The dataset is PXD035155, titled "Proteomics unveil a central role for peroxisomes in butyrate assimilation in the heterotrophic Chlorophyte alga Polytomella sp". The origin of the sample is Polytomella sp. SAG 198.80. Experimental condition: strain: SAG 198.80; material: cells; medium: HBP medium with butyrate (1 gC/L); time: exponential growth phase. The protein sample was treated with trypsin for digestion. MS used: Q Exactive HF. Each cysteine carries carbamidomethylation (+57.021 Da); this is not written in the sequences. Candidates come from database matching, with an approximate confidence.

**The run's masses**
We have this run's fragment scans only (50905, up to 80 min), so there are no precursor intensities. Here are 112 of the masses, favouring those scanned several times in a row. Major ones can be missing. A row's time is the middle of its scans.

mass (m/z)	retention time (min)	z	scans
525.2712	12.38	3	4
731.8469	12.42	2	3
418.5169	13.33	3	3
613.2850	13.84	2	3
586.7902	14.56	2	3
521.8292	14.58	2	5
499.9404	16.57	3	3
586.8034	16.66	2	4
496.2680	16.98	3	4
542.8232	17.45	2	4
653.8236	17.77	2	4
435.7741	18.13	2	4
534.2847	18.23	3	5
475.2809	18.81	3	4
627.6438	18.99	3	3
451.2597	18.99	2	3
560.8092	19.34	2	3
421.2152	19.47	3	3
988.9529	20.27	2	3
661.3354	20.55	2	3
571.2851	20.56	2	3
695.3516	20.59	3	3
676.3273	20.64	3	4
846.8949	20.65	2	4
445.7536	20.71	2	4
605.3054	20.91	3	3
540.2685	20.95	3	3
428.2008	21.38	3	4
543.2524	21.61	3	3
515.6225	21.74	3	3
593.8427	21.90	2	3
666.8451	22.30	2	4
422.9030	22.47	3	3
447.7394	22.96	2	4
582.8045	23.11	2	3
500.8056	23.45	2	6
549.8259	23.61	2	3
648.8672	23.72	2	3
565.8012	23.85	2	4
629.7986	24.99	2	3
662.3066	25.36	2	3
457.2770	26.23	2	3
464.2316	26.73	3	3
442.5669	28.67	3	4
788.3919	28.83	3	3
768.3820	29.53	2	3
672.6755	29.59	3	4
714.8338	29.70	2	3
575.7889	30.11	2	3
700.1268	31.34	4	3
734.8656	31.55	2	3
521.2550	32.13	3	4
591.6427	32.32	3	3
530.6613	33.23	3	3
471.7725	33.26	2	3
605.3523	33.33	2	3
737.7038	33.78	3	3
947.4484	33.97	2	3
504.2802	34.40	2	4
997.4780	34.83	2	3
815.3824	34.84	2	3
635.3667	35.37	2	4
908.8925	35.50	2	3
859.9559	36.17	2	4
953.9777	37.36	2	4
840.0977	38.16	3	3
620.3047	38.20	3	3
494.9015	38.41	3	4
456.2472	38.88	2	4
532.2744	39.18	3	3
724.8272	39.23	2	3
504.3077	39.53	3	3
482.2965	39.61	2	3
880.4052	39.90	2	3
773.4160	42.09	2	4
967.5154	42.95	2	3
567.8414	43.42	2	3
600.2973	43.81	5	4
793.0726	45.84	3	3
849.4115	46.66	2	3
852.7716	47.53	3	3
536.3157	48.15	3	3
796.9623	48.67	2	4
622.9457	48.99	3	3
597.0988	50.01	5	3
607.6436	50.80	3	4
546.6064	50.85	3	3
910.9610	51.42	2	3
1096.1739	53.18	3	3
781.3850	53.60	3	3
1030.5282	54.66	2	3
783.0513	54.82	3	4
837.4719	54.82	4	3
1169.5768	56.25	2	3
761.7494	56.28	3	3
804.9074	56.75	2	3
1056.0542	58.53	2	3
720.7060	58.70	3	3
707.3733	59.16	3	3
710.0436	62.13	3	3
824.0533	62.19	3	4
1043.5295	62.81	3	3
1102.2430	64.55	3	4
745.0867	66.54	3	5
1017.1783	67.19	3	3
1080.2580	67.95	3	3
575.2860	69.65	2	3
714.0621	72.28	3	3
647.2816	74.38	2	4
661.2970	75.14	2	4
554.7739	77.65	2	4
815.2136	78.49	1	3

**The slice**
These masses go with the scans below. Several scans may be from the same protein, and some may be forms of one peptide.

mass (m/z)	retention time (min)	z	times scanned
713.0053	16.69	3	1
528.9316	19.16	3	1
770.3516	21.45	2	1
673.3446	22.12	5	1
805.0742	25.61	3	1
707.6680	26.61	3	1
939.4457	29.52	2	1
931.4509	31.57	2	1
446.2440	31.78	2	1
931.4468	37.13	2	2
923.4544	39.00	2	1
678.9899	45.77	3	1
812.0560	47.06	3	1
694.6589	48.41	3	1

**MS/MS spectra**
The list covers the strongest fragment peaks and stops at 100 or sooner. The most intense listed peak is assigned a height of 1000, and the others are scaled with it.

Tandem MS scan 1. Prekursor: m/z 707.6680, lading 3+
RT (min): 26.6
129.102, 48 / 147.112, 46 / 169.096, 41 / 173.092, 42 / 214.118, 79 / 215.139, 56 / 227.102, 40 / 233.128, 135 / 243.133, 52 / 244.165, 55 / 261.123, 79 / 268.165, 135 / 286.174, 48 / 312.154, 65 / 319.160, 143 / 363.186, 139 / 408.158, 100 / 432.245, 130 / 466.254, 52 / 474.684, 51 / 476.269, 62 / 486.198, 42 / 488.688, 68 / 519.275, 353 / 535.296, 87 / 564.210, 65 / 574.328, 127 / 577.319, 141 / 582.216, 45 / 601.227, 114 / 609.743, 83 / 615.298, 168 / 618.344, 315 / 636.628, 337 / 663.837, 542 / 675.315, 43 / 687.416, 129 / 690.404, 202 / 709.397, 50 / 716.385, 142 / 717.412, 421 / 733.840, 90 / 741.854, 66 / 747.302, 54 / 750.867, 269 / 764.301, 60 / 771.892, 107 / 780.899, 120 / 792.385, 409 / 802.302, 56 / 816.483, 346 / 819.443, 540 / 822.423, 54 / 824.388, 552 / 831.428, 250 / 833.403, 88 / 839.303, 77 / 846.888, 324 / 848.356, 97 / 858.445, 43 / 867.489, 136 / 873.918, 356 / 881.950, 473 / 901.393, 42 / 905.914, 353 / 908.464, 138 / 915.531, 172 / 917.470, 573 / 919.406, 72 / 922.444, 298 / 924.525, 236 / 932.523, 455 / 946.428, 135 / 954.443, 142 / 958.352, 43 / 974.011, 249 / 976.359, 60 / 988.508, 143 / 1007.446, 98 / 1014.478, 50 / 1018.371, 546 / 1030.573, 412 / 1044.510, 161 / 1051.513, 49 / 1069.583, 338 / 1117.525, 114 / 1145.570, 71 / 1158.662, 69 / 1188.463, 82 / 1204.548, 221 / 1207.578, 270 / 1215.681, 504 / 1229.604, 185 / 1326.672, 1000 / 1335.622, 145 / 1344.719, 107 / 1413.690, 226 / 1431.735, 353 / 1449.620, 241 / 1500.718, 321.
Suggested sequence: LESVPEMQYDAEKEVEPK, 90%
Annotated peaks: y1-H2O = 129.102, y1 = 147.112, a2 = 215.139, b2 = 243.133, y2 = 244.165, b3-H2O = 312.154, y12(2+) = 733.840, y14(2+) = 846.888, y7 = 858.445, y9 = 1044.510, y10 = 1207.578, y11 = 1335.622

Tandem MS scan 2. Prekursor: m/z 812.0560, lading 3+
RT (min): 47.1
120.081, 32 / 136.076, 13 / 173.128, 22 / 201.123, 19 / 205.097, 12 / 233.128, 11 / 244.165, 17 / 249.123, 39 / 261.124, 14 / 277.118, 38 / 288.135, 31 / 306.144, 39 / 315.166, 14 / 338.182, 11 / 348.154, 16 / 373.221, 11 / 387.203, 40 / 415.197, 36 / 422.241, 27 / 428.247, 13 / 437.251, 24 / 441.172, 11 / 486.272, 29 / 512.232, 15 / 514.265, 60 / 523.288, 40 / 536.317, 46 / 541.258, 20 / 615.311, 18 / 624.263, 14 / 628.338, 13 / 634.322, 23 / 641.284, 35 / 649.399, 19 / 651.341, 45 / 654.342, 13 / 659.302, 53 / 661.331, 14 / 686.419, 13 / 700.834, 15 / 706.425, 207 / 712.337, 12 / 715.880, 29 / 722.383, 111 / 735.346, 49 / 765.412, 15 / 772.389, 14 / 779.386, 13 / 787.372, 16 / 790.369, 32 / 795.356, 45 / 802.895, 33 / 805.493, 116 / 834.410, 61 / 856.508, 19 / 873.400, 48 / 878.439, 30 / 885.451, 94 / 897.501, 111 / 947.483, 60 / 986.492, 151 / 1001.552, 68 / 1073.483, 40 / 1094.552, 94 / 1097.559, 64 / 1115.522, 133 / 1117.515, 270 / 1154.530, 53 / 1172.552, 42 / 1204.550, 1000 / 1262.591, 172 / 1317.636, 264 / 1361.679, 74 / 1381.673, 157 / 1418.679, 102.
Suggested sequence: TVNADGTPGPYVFETYAQTFQK, 99%
Annotated peaks: imm. F = 120.081, imm. Y = 136.076, a2 = 173.128, b2 = 201.123, b3 = 315.166, int PGPY = 415.197, y3 = 422.241, int PGPYV = 514.265, y4 = 523.288, y5-NH3 = 634.322, b7-H2O = 641.284, y5 = 651.341, b7 = 659.302, int PGPYVF = 661.331, y6 = 722.383, b9-H2O = 795.356, y13-NH3(2+) = 802.895, y7 = 885.451, y8 = 986.492, b11 = 1073.483, y9 = 1115.522, y20(2+) = 1117.515, b12-H2O = 1154.530, b12 = 1172.552, y10 = 1262.591, y11 = 1361.679

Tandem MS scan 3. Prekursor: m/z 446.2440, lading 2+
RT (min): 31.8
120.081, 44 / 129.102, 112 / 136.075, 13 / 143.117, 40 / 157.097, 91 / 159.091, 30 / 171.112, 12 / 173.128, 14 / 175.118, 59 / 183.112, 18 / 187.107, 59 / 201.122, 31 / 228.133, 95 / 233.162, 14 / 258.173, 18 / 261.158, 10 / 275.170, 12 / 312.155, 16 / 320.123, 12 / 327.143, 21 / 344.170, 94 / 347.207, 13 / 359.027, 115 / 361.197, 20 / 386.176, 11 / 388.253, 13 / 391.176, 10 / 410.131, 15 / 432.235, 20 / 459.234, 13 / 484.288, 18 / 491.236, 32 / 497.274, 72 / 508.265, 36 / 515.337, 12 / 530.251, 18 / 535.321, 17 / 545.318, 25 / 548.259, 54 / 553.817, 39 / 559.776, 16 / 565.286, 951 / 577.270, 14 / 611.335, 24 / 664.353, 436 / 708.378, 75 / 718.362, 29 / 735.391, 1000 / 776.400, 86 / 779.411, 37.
Suggested sequence: GVAVGFWR, 99%
Annotated peaks: imm. F = 120.081, a2 = 129.102, int VA-CO = 143.117, b2 = 157.097, imm. W = 159.091, int VA = 171.112, y1 = 175.118, b3 = 228.133, y2-NH3 = 344.170, y2 = 361.197, int GFW = 391.176, y3-NH3 = 491.236, y3 = 508.265, y4-NH3 = 548.259, y4 = 565.286, y5 = 664.353, y6-NH3 = 718.362, y6 = 735.391

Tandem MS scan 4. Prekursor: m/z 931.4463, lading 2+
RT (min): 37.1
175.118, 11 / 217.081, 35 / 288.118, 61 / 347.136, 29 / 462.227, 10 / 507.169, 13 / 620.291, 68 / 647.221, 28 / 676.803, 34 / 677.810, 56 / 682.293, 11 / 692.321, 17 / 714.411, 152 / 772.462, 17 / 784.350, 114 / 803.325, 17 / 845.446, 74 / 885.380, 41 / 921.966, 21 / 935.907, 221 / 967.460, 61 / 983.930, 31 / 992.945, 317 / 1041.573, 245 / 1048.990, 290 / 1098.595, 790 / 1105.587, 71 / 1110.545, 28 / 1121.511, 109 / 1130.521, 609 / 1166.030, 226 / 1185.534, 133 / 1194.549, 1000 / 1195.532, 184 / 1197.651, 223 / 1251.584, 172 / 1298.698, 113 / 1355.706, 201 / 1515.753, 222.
Suggested sequence: M(+15.99)AQCGTVGPVMPLSELR, 99%
Annotated peaks: y1 = 175.118, b3 = 347.136, b4 = 507.169, b6-H2O = 647.221, y6 = 714.411, b8-H2O = 803.325, y7 = 845.446, y9 = 1041.573, y10 = 1098.595, y11 = 1197.651, y12 = 1298.698, y13 = 1355.706, y14 = 1515.753

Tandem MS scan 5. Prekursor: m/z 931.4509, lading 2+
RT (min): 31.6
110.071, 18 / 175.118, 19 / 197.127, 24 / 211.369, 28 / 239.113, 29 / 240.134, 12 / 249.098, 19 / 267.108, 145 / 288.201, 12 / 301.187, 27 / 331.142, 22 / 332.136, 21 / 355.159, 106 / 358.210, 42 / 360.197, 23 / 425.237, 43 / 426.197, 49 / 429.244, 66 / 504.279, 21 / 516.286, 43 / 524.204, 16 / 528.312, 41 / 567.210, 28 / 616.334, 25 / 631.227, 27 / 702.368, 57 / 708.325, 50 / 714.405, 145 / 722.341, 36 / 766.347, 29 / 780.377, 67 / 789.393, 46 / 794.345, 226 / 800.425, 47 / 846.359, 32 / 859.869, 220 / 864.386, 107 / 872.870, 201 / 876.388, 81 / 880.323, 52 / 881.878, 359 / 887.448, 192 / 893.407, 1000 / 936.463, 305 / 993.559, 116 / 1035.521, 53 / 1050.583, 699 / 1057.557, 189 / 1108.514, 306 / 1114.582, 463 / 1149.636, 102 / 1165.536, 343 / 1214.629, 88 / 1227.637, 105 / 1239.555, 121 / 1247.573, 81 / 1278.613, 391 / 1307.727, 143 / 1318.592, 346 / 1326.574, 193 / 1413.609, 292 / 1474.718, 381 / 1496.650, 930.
Suggested sequence: MAQCGTVGPVM(+15.99)PLSELR, 90%
Annotated peaks: y1 = 175.118, y2 = 288.201, b3 = 331.142, y4 = 504.279, b6-H2O = 631.227, y6 = 714.405, y10-CH4SO = 1050.583, y9 = 1057.557, y10 = 1114.582, y13-CH4SO = 1307.727

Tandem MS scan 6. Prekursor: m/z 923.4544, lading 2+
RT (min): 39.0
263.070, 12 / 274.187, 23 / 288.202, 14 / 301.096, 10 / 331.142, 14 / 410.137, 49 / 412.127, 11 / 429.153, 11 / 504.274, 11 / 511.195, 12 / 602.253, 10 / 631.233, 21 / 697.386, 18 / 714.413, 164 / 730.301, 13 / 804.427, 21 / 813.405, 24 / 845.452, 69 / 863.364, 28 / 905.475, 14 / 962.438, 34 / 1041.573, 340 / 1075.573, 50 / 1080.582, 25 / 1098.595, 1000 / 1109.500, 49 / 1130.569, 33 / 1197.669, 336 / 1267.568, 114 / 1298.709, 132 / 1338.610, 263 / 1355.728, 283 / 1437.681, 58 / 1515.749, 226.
Relative to scan 4, the neutral mass is about 15.98 Da lighter. Recurring here: that scan's y6, y7, y9, y10, y11, y12, y13 and y14.
Suggested sequence: MAQCGTVGPVMPLSELR, 99%
Annotated peaks: y2 = 288.202, b3 = 331.142, y4 = 504.274, b6-H2O = 631.233, y6-NH3 = 697.386, y6 = 714.413, b7-H2O = 730.301, y15-H2O(2+) = 813.405, y7 = 845.452, y9 = 1041.573, y10-H2O = 1080.582, y10 = 1098.595, y11 = 1197.669, y12 = 1298.709, y13 = 1355.728, y14 = 1515.749

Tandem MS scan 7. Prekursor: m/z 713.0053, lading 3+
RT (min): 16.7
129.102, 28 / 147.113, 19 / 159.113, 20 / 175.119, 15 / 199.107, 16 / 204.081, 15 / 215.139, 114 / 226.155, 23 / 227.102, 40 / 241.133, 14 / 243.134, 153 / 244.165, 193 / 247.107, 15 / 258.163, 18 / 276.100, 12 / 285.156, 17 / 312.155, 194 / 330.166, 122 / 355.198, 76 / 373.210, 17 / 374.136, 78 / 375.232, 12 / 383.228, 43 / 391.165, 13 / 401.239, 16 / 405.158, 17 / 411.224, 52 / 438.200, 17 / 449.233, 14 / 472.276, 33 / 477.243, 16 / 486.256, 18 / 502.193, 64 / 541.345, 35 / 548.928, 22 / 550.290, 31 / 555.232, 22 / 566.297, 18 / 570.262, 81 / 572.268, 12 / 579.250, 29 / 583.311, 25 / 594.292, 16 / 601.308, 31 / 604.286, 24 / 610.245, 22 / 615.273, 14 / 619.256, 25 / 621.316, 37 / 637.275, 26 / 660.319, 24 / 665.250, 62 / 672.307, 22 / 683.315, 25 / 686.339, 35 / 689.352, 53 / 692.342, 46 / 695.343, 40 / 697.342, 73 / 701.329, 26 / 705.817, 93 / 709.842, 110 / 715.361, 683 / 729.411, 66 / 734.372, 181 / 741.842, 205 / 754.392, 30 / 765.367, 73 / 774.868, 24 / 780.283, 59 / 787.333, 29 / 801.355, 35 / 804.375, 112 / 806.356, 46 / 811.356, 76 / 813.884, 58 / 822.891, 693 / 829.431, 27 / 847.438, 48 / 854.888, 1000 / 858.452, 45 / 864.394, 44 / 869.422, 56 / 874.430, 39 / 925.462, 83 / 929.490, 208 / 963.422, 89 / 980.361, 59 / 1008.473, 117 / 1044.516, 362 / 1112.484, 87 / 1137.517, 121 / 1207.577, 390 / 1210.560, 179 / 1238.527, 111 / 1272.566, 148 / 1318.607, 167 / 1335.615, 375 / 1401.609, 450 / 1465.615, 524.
Compared with scan 1, the neutral mass is about 16.01 Da heavier. Shared peaks include scan 1's b2, y1, y2, y7, y9 and y10. Shifted by that mass, divided by the ion's charge: that scan's y12(2+) to 741.842, y14(2+) to 854.888.
Suggested sequence: LESVPEM(+15.99)QYDAEKEVEPK, 99%
Annotated peaks: y1-H2O = 129.102, y1 = 147.113, a2 = 215.139, y2-H2O = 226.155, b2 = 243.134, y2 = 244.165, b3-H2O = 312.155, b3 = 330.166, y3-H2O = 355.198, y3 = 373.210, int PEM(+15.99) = 374.136, b4-H2O = 411.224, y4 = 472.276, int EKEV = 486.256, int PEM(+15.99)Q = 502.193, y5-H2O = 583.311, y5 = 601.308, y10(2+) = 604.286, y12-CH4SO(2+) = 709.842, y6 = 729.411, y12(2+) = 741.842, int PEM(+15.99)QYD = 780.283, y13(2+) = 806.356, y14-CH4SO(2+) = 822.891, y14(2+) = 854.888, y7 = 858.452, y8 = 929.490, y9 = 1044.516, y10 = 1207.577, y11-NH3 = 1318.607

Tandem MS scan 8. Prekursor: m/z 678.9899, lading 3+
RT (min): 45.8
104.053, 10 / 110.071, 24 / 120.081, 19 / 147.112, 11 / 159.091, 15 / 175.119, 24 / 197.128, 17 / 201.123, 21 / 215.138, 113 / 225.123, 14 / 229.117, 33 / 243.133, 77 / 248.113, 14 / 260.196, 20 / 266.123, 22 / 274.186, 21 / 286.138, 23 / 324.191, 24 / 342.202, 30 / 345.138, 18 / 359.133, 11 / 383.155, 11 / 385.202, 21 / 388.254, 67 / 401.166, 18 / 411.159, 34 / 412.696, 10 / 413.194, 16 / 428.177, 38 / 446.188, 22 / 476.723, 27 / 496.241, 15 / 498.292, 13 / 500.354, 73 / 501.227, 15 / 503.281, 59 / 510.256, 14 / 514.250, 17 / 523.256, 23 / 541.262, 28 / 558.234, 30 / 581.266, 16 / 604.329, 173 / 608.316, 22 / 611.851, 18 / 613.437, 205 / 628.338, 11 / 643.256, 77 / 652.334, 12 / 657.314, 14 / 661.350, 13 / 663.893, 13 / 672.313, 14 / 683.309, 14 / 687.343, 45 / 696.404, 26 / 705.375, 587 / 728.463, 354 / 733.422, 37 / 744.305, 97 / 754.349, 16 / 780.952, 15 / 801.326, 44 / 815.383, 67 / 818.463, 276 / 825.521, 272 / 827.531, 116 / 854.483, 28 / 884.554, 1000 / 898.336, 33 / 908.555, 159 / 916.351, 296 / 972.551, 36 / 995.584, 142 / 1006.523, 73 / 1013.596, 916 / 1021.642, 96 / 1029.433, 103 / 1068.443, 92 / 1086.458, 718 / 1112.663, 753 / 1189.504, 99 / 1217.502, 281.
Suggested sequence: DGWFHTGDIGMITTDGALK, 99%
Annotated peaks: imm. M = 104.053, imm. H = 110.071, imm. F = 120.081, y1 = 147.112, imm. W = 159.091, y2 = 260.196, int GDI = 286.138, int TDGA = 345.138, b3 = 359.133, y4 = 388.254, b7(2+) = 401.166, int HTGD = 411.159, y5 = 503.281, y6 = 604.329, b5 = 643.256, y7 = 705.375, b6 = 744.305, b7 = 801.326, y8 = 818.463, b8-H2O = 898.336, b8 = 916.351, y10 = 1006.523, b9 = 1029.433, b10-H2O = 1068.443, b10 = 1086.458, a11 = 1189.504, b11 = 1217.502

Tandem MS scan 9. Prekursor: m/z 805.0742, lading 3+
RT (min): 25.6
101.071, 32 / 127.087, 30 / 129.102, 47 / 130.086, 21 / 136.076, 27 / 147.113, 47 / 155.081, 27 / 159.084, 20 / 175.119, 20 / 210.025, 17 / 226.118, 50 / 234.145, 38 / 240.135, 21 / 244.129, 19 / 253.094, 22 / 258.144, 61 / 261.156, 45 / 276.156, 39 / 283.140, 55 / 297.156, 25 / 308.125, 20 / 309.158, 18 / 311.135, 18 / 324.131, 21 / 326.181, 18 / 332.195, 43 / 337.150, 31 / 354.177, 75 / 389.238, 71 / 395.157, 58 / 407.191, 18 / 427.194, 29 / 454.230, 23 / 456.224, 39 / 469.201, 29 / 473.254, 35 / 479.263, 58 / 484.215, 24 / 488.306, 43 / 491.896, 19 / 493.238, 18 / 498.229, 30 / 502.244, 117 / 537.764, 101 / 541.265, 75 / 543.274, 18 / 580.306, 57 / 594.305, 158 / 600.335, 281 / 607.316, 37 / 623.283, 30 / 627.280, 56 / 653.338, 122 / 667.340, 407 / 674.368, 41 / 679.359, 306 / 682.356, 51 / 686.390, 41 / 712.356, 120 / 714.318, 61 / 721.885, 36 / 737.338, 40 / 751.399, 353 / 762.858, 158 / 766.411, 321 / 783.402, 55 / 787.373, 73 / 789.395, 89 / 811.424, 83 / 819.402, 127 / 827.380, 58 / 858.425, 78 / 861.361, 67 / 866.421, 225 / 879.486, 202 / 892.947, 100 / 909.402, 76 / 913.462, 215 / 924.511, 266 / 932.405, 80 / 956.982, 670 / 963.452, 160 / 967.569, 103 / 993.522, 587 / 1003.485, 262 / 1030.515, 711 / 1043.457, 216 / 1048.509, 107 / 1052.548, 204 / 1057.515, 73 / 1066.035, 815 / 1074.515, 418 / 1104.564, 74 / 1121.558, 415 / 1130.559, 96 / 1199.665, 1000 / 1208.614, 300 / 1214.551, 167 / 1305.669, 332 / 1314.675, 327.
Suggested sequence: GPQAFSGYYKDPVRTEEVLEK, 99%
Annotated peaks: imm. Q = 101.071, a2 = 127.087, y1-H2O = 129.102, y1-NH3 = 130.086, imm. Y = 136.076, y1 = 147.113, b2 = 155.081, int PQ = 226.118, int KD = 244.129, y2-H2O = 258.144, y2 = 276.156, b3 = 283.140, int PQA = 297.156, int SGY = 308.125, a4 = 326.181, b4-NH3 = 337.150, b4 = 354.177, y3 = 389.238, int YKD = 407.191, b5-NH3 = 484.215, y4 = 488.306, y10(2+) = 600.335, b7-H2O = 627.280, int PVRTEE = 712.356, y12(2+) = 721.885, y15(2+) = 913.462, y16(2+) = 956.982, b17(2+) = 963.452, y17(2+) = 1030.515, y18-NH3(2+) = 1057.515, y18(2+) = 1066.035, y19-NH3(2+) = 1121.558, y10 = 1199.665, b11 = 1214.551, y11 = 1314.675

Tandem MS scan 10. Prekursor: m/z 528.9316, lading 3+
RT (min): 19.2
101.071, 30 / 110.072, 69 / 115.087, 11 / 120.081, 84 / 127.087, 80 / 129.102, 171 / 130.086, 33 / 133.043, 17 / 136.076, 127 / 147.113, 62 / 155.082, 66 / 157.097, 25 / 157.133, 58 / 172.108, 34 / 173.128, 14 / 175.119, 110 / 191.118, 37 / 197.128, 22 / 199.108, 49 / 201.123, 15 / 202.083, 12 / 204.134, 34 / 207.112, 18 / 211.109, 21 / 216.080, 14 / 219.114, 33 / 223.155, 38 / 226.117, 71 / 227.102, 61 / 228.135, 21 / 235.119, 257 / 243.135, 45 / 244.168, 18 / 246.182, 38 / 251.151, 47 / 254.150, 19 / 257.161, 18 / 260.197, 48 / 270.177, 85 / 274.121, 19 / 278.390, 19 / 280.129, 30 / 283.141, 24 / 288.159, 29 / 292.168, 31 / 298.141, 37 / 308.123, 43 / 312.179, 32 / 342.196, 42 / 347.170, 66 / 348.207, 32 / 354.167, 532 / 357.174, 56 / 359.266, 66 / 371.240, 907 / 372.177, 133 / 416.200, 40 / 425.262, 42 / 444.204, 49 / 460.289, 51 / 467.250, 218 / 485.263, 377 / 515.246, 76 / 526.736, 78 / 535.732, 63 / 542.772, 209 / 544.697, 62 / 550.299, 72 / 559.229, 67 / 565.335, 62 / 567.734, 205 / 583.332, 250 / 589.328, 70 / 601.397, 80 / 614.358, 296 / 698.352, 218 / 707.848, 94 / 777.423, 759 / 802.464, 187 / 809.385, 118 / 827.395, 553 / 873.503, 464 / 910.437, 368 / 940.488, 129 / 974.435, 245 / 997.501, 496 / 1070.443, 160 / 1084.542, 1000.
Relative to scan 9, this peptide measures about 828.43 Da lighter. The peaks in common include scan 9's b2 and b3. Moved by the same mass, divided by the ion's charge: that scan's y10 to 371.240 (y3 here), y16(2+) to 542.772 (y9(2+) here).
Suggested sequence: GPQAFSGYYKDPVR, 99%
Annotated peaks: imm. Q = 101.071, imm. F = 120.081, a2 = 127.087, imm. Y = 136.076, b2 = 155.082, y1 = 175.119, y2-NH3 = 257.161, b3 = 283.141, int SGY = 308.123, int QAF = 347.170, y3 = 371.240, y9(2+) = 542.772, y5 = 614.358, y6 = 777.423, y7 = 940.488, y8 = 997.501, y9 = 1084.542

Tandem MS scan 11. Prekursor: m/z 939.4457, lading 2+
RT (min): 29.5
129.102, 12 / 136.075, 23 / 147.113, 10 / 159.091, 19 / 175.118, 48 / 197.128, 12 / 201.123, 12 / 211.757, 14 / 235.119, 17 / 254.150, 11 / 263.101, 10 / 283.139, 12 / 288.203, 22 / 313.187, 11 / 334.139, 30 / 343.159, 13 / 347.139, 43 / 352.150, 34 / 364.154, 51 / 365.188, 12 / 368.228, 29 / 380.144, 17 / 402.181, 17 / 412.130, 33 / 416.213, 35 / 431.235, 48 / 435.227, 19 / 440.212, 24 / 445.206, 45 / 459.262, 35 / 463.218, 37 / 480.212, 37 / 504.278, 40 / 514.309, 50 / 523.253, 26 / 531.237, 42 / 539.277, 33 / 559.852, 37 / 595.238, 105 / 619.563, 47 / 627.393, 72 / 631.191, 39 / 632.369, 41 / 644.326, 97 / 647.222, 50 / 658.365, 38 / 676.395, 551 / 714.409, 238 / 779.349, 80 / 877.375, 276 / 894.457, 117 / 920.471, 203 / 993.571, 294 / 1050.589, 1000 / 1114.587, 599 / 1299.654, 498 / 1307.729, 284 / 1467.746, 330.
Against scan 5, this peptide measures about 15.99 Da heavier. Shared peaks include that scan's y1, y2, y4, y6 and y10. Moved by the same mass: that scan's b3 to 347.139.
Suggested sequence: M(+15.99)AQCGTVGPVM(+15.99)PLSELR, 90%
Annotated peaks: y1 = 175.118, b3-CH4SO = 283.139, y2 = 288.203, b3 = 347.139, y4 = 504.278, b6-H2O = 647.222, y6 = 714.409, y9-CH4SO = 993.571, y10-CH4SO = 1050.589, y10 = 1114.587, y13-CH4SO = 1307.729

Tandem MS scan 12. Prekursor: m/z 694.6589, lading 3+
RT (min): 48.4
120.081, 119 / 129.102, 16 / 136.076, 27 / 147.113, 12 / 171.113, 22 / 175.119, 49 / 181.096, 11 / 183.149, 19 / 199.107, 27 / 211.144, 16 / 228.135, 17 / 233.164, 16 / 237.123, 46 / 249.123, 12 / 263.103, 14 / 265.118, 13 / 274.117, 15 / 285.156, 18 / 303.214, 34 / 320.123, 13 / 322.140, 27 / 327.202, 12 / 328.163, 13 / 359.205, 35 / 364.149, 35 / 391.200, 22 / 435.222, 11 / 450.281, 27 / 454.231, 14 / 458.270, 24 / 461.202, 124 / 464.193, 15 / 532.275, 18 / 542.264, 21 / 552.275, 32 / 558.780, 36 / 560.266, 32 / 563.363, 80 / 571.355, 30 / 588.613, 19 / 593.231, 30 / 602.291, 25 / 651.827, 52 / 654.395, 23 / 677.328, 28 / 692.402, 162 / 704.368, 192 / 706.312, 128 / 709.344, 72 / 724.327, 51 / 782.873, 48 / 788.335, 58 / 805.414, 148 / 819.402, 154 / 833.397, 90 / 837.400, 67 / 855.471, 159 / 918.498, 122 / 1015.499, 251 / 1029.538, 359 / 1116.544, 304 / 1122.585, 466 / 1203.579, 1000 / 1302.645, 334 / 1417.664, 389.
Suggested sequence: DGFPTFDVSTCYELFKR, 99%
Annotated peaks: imm. F = 120.081, imm. Y = 136.076, int PT-CO = 171.113, y1 = 175.119, int PT-H2O = 181.096, int PT = 199.107, int TF = 249.123, int FD = 263.103, y2 = 303.214, b3 = 320.123, int TFD = 364.149, y3 = 450.281, int PTFD = 461.202, y8(2+) = 558.780, int PTFDV = 560.266, y4 = 563.363, y9(2+) = 602.291, y10(2+) = 651.827, y5 = 692.402, y11(2+) = 709.344, y12(2+) = 782.873, y13(2+) = 833.397, y6 = 855.471, y7 = 1015.499, y8 = 1116.544, y9 = 1203.579, y10 = 1302.645, y11 = 1417.664

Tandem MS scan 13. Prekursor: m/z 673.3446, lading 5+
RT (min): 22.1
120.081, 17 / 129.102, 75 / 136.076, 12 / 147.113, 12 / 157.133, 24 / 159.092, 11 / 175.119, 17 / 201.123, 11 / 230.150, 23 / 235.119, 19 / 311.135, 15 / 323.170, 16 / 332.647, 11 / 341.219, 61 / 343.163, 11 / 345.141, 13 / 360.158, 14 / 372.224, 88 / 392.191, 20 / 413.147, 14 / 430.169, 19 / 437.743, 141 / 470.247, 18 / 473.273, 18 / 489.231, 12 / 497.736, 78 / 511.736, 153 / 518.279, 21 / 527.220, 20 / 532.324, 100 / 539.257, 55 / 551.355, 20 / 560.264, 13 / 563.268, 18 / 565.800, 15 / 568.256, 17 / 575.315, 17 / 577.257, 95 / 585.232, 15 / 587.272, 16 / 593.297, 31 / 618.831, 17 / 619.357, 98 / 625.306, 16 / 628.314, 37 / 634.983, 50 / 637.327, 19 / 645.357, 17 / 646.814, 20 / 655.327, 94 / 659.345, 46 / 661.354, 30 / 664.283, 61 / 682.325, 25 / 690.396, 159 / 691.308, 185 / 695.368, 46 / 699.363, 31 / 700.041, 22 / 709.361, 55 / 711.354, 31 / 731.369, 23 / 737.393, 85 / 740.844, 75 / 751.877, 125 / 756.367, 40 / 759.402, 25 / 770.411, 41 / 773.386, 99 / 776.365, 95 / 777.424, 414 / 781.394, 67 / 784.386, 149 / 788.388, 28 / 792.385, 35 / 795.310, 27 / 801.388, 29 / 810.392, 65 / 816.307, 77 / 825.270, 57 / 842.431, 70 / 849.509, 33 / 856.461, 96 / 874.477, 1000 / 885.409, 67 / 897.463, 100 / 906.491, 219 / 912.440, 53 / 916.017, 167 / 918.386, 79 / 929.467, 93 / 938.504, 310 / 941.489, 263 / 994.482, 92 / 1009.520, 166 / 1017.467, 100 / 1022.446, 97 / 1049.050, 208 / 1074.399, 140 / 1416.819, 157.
Suggested sequence: (+42.01)-STKPHYEHMIDVAPGRPATETKPSASPIFR, 98%
Annotated peaks: imm. F = 120.081, imm. Y = 136.076, y1 = 175.119, int TK = 230.150, int PH = 235.119, int PSAS = 343.163, int MID = 360.158, int HYE = 430.169, y8(2+) = 437.743, b8(2+) = 511.736, y4 = 532.324, b9-H2O(2+) = 568.256, b9(2+) = 577.257, b5 = 593.297, y5 = 619.357, y19(3+) = 661.354, int PHYEH = 664.283, y6 = 690.396, b11(2+) = 691.308, y21(3+) = 737.393, b12(2+) = 740.844, b6 = 756.367, y7-H2O = 759.402, b13(2+) = 776.365, y7 = 777.424, y8-H2O = 856.461, y8 = 874.477, b7 = 885.409, y17(2+) = 906.491, y20(2+) = 1049.050

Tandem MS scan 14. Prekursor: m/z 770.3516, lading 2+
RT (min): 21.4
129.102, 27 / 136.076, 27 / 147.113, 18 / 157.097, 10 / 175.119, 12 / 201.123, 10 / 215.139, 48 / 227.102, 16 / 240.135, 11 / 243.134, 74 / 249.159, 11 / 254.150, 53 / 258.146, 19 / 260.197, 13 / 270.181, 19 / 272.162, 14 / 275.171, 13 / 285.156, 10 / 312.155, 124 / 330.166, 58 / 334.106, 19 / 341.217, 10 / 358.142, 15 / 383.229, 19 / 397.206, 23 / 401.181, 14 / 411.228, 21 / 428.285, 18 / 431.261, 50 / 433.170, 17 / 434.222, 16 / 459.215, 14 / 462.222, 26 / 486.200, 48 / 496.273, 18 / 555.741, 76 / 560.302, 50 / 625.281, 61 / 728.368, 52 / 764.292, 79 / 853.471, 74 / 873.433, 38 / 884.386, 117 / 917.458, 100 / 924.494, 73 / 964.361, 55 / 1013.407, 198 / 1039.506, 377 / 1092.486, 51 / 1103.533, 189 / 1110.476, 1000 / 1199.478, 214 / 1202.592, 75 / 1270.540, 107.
Suggested sequence: LESVPEMQYDAEK picked at isotope +1, 99%
Annotated peaks: y1-H2O = 129.102, imm. Y = 136.076, y1 = 147.113, a2 = 215.139, int PE = 227.102, b2 = 243.134, y2-H2O = 258.146, b3-H2O = 312.155, b3 = 330.166, int PEM = 358.142, b4-H2O = 411.228, y4 = 462.222, int PEMQ = 486.200, y9(2+) = 555.741, y5 = 625.281, int PEMQYD = 764.292, y7 = 884.386, y9 = 1110.476

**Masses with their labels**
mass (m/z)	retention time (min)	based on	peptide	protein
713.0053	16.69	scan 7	LESVPEM(+15.99)QYDAEKEVEPK	Long-chain-fatty-acid--CoA ligase (A0A7S0UJY6)
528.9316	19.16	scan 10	GPQAFSGYYKDPVR	Long-chain-fatty-acid--CoA ligase (A0A7S0UJY6)
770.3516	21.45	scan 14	LESVPEMQYDAEK picked at isotope +1	Long-chain-fatty-acid--CoA ligase (A0A7S0UJY6)
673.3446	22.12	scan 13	(+42.01)-STKPHYEHMIDVAPGRPATETKPSASPIFR	Long-chain-fatty-acid--CoA ligase (A0A7S0UJY6)
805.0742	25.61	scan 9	GPQAFSGYYKDPVRTEEVLEK	Long-chain-fatty-acid--CoA ligase (A0A7S0UJY6)
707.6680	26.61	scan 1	LESVPEMQYDAEKEVEPK	Long-chain-fatty-acid--CoA ligase (A0A7S0UJY6)
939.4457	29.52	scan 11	M(+15.99)AQCGTVGPVM(+15.99)PLSELR	Long-chain-fatty-acid--CoA ligase (A0A7S0UJY6)
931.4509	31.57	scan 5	MAQCGTVGPVM(+15.99)PLSELR	Long-chain-fatty-acid--CoA ligase (A0A7S0UJY6)
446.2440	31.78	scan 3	GVAVGFWR	Long-chain-fatty-acid--CoA ligase (A0A7S0UJY6)
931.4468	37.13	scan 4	M(+15.99)AQCGTVGPVMPLSELR	Long-chain-fatty-acid--CoA ligase (A0A7S0UJY6)
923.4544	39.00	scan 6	MAQCGTVGPVMPLSELR	Long-chain-fatty-acid--CoA ligase (A0A7S0UJY6)
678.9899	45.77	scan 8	DGWFHTGDIGMITTDGALK	Long-chain-fatty-acid--CoA ligase (A0A7S0UJY6)
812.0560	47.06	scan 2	TVNADGTPGPYVFETYAQTFQK	Long-chain-fatty-acid--CoA ligase (A0A7S0UJY6)
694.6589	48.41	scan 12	DGFPTFDVSTCYELFKR	Long-chain-fatty-acid--CoA ligase (A0A7S0UJY6)

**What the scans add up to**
- Scans 1, 2, 3, 4, 5, 6, 7, 8, 9, 10, 11, 12, 13 and 14: 10 peptides of Long-chain-fatty-acid--CoA ligase (PPAR00522_LOCUS1212, A0A7S0UJY6, Polytomella parva). These scans cover residues 2-31, 37-53, 68-89, 294-301, 435-469 and 476-515 of its 667 residues.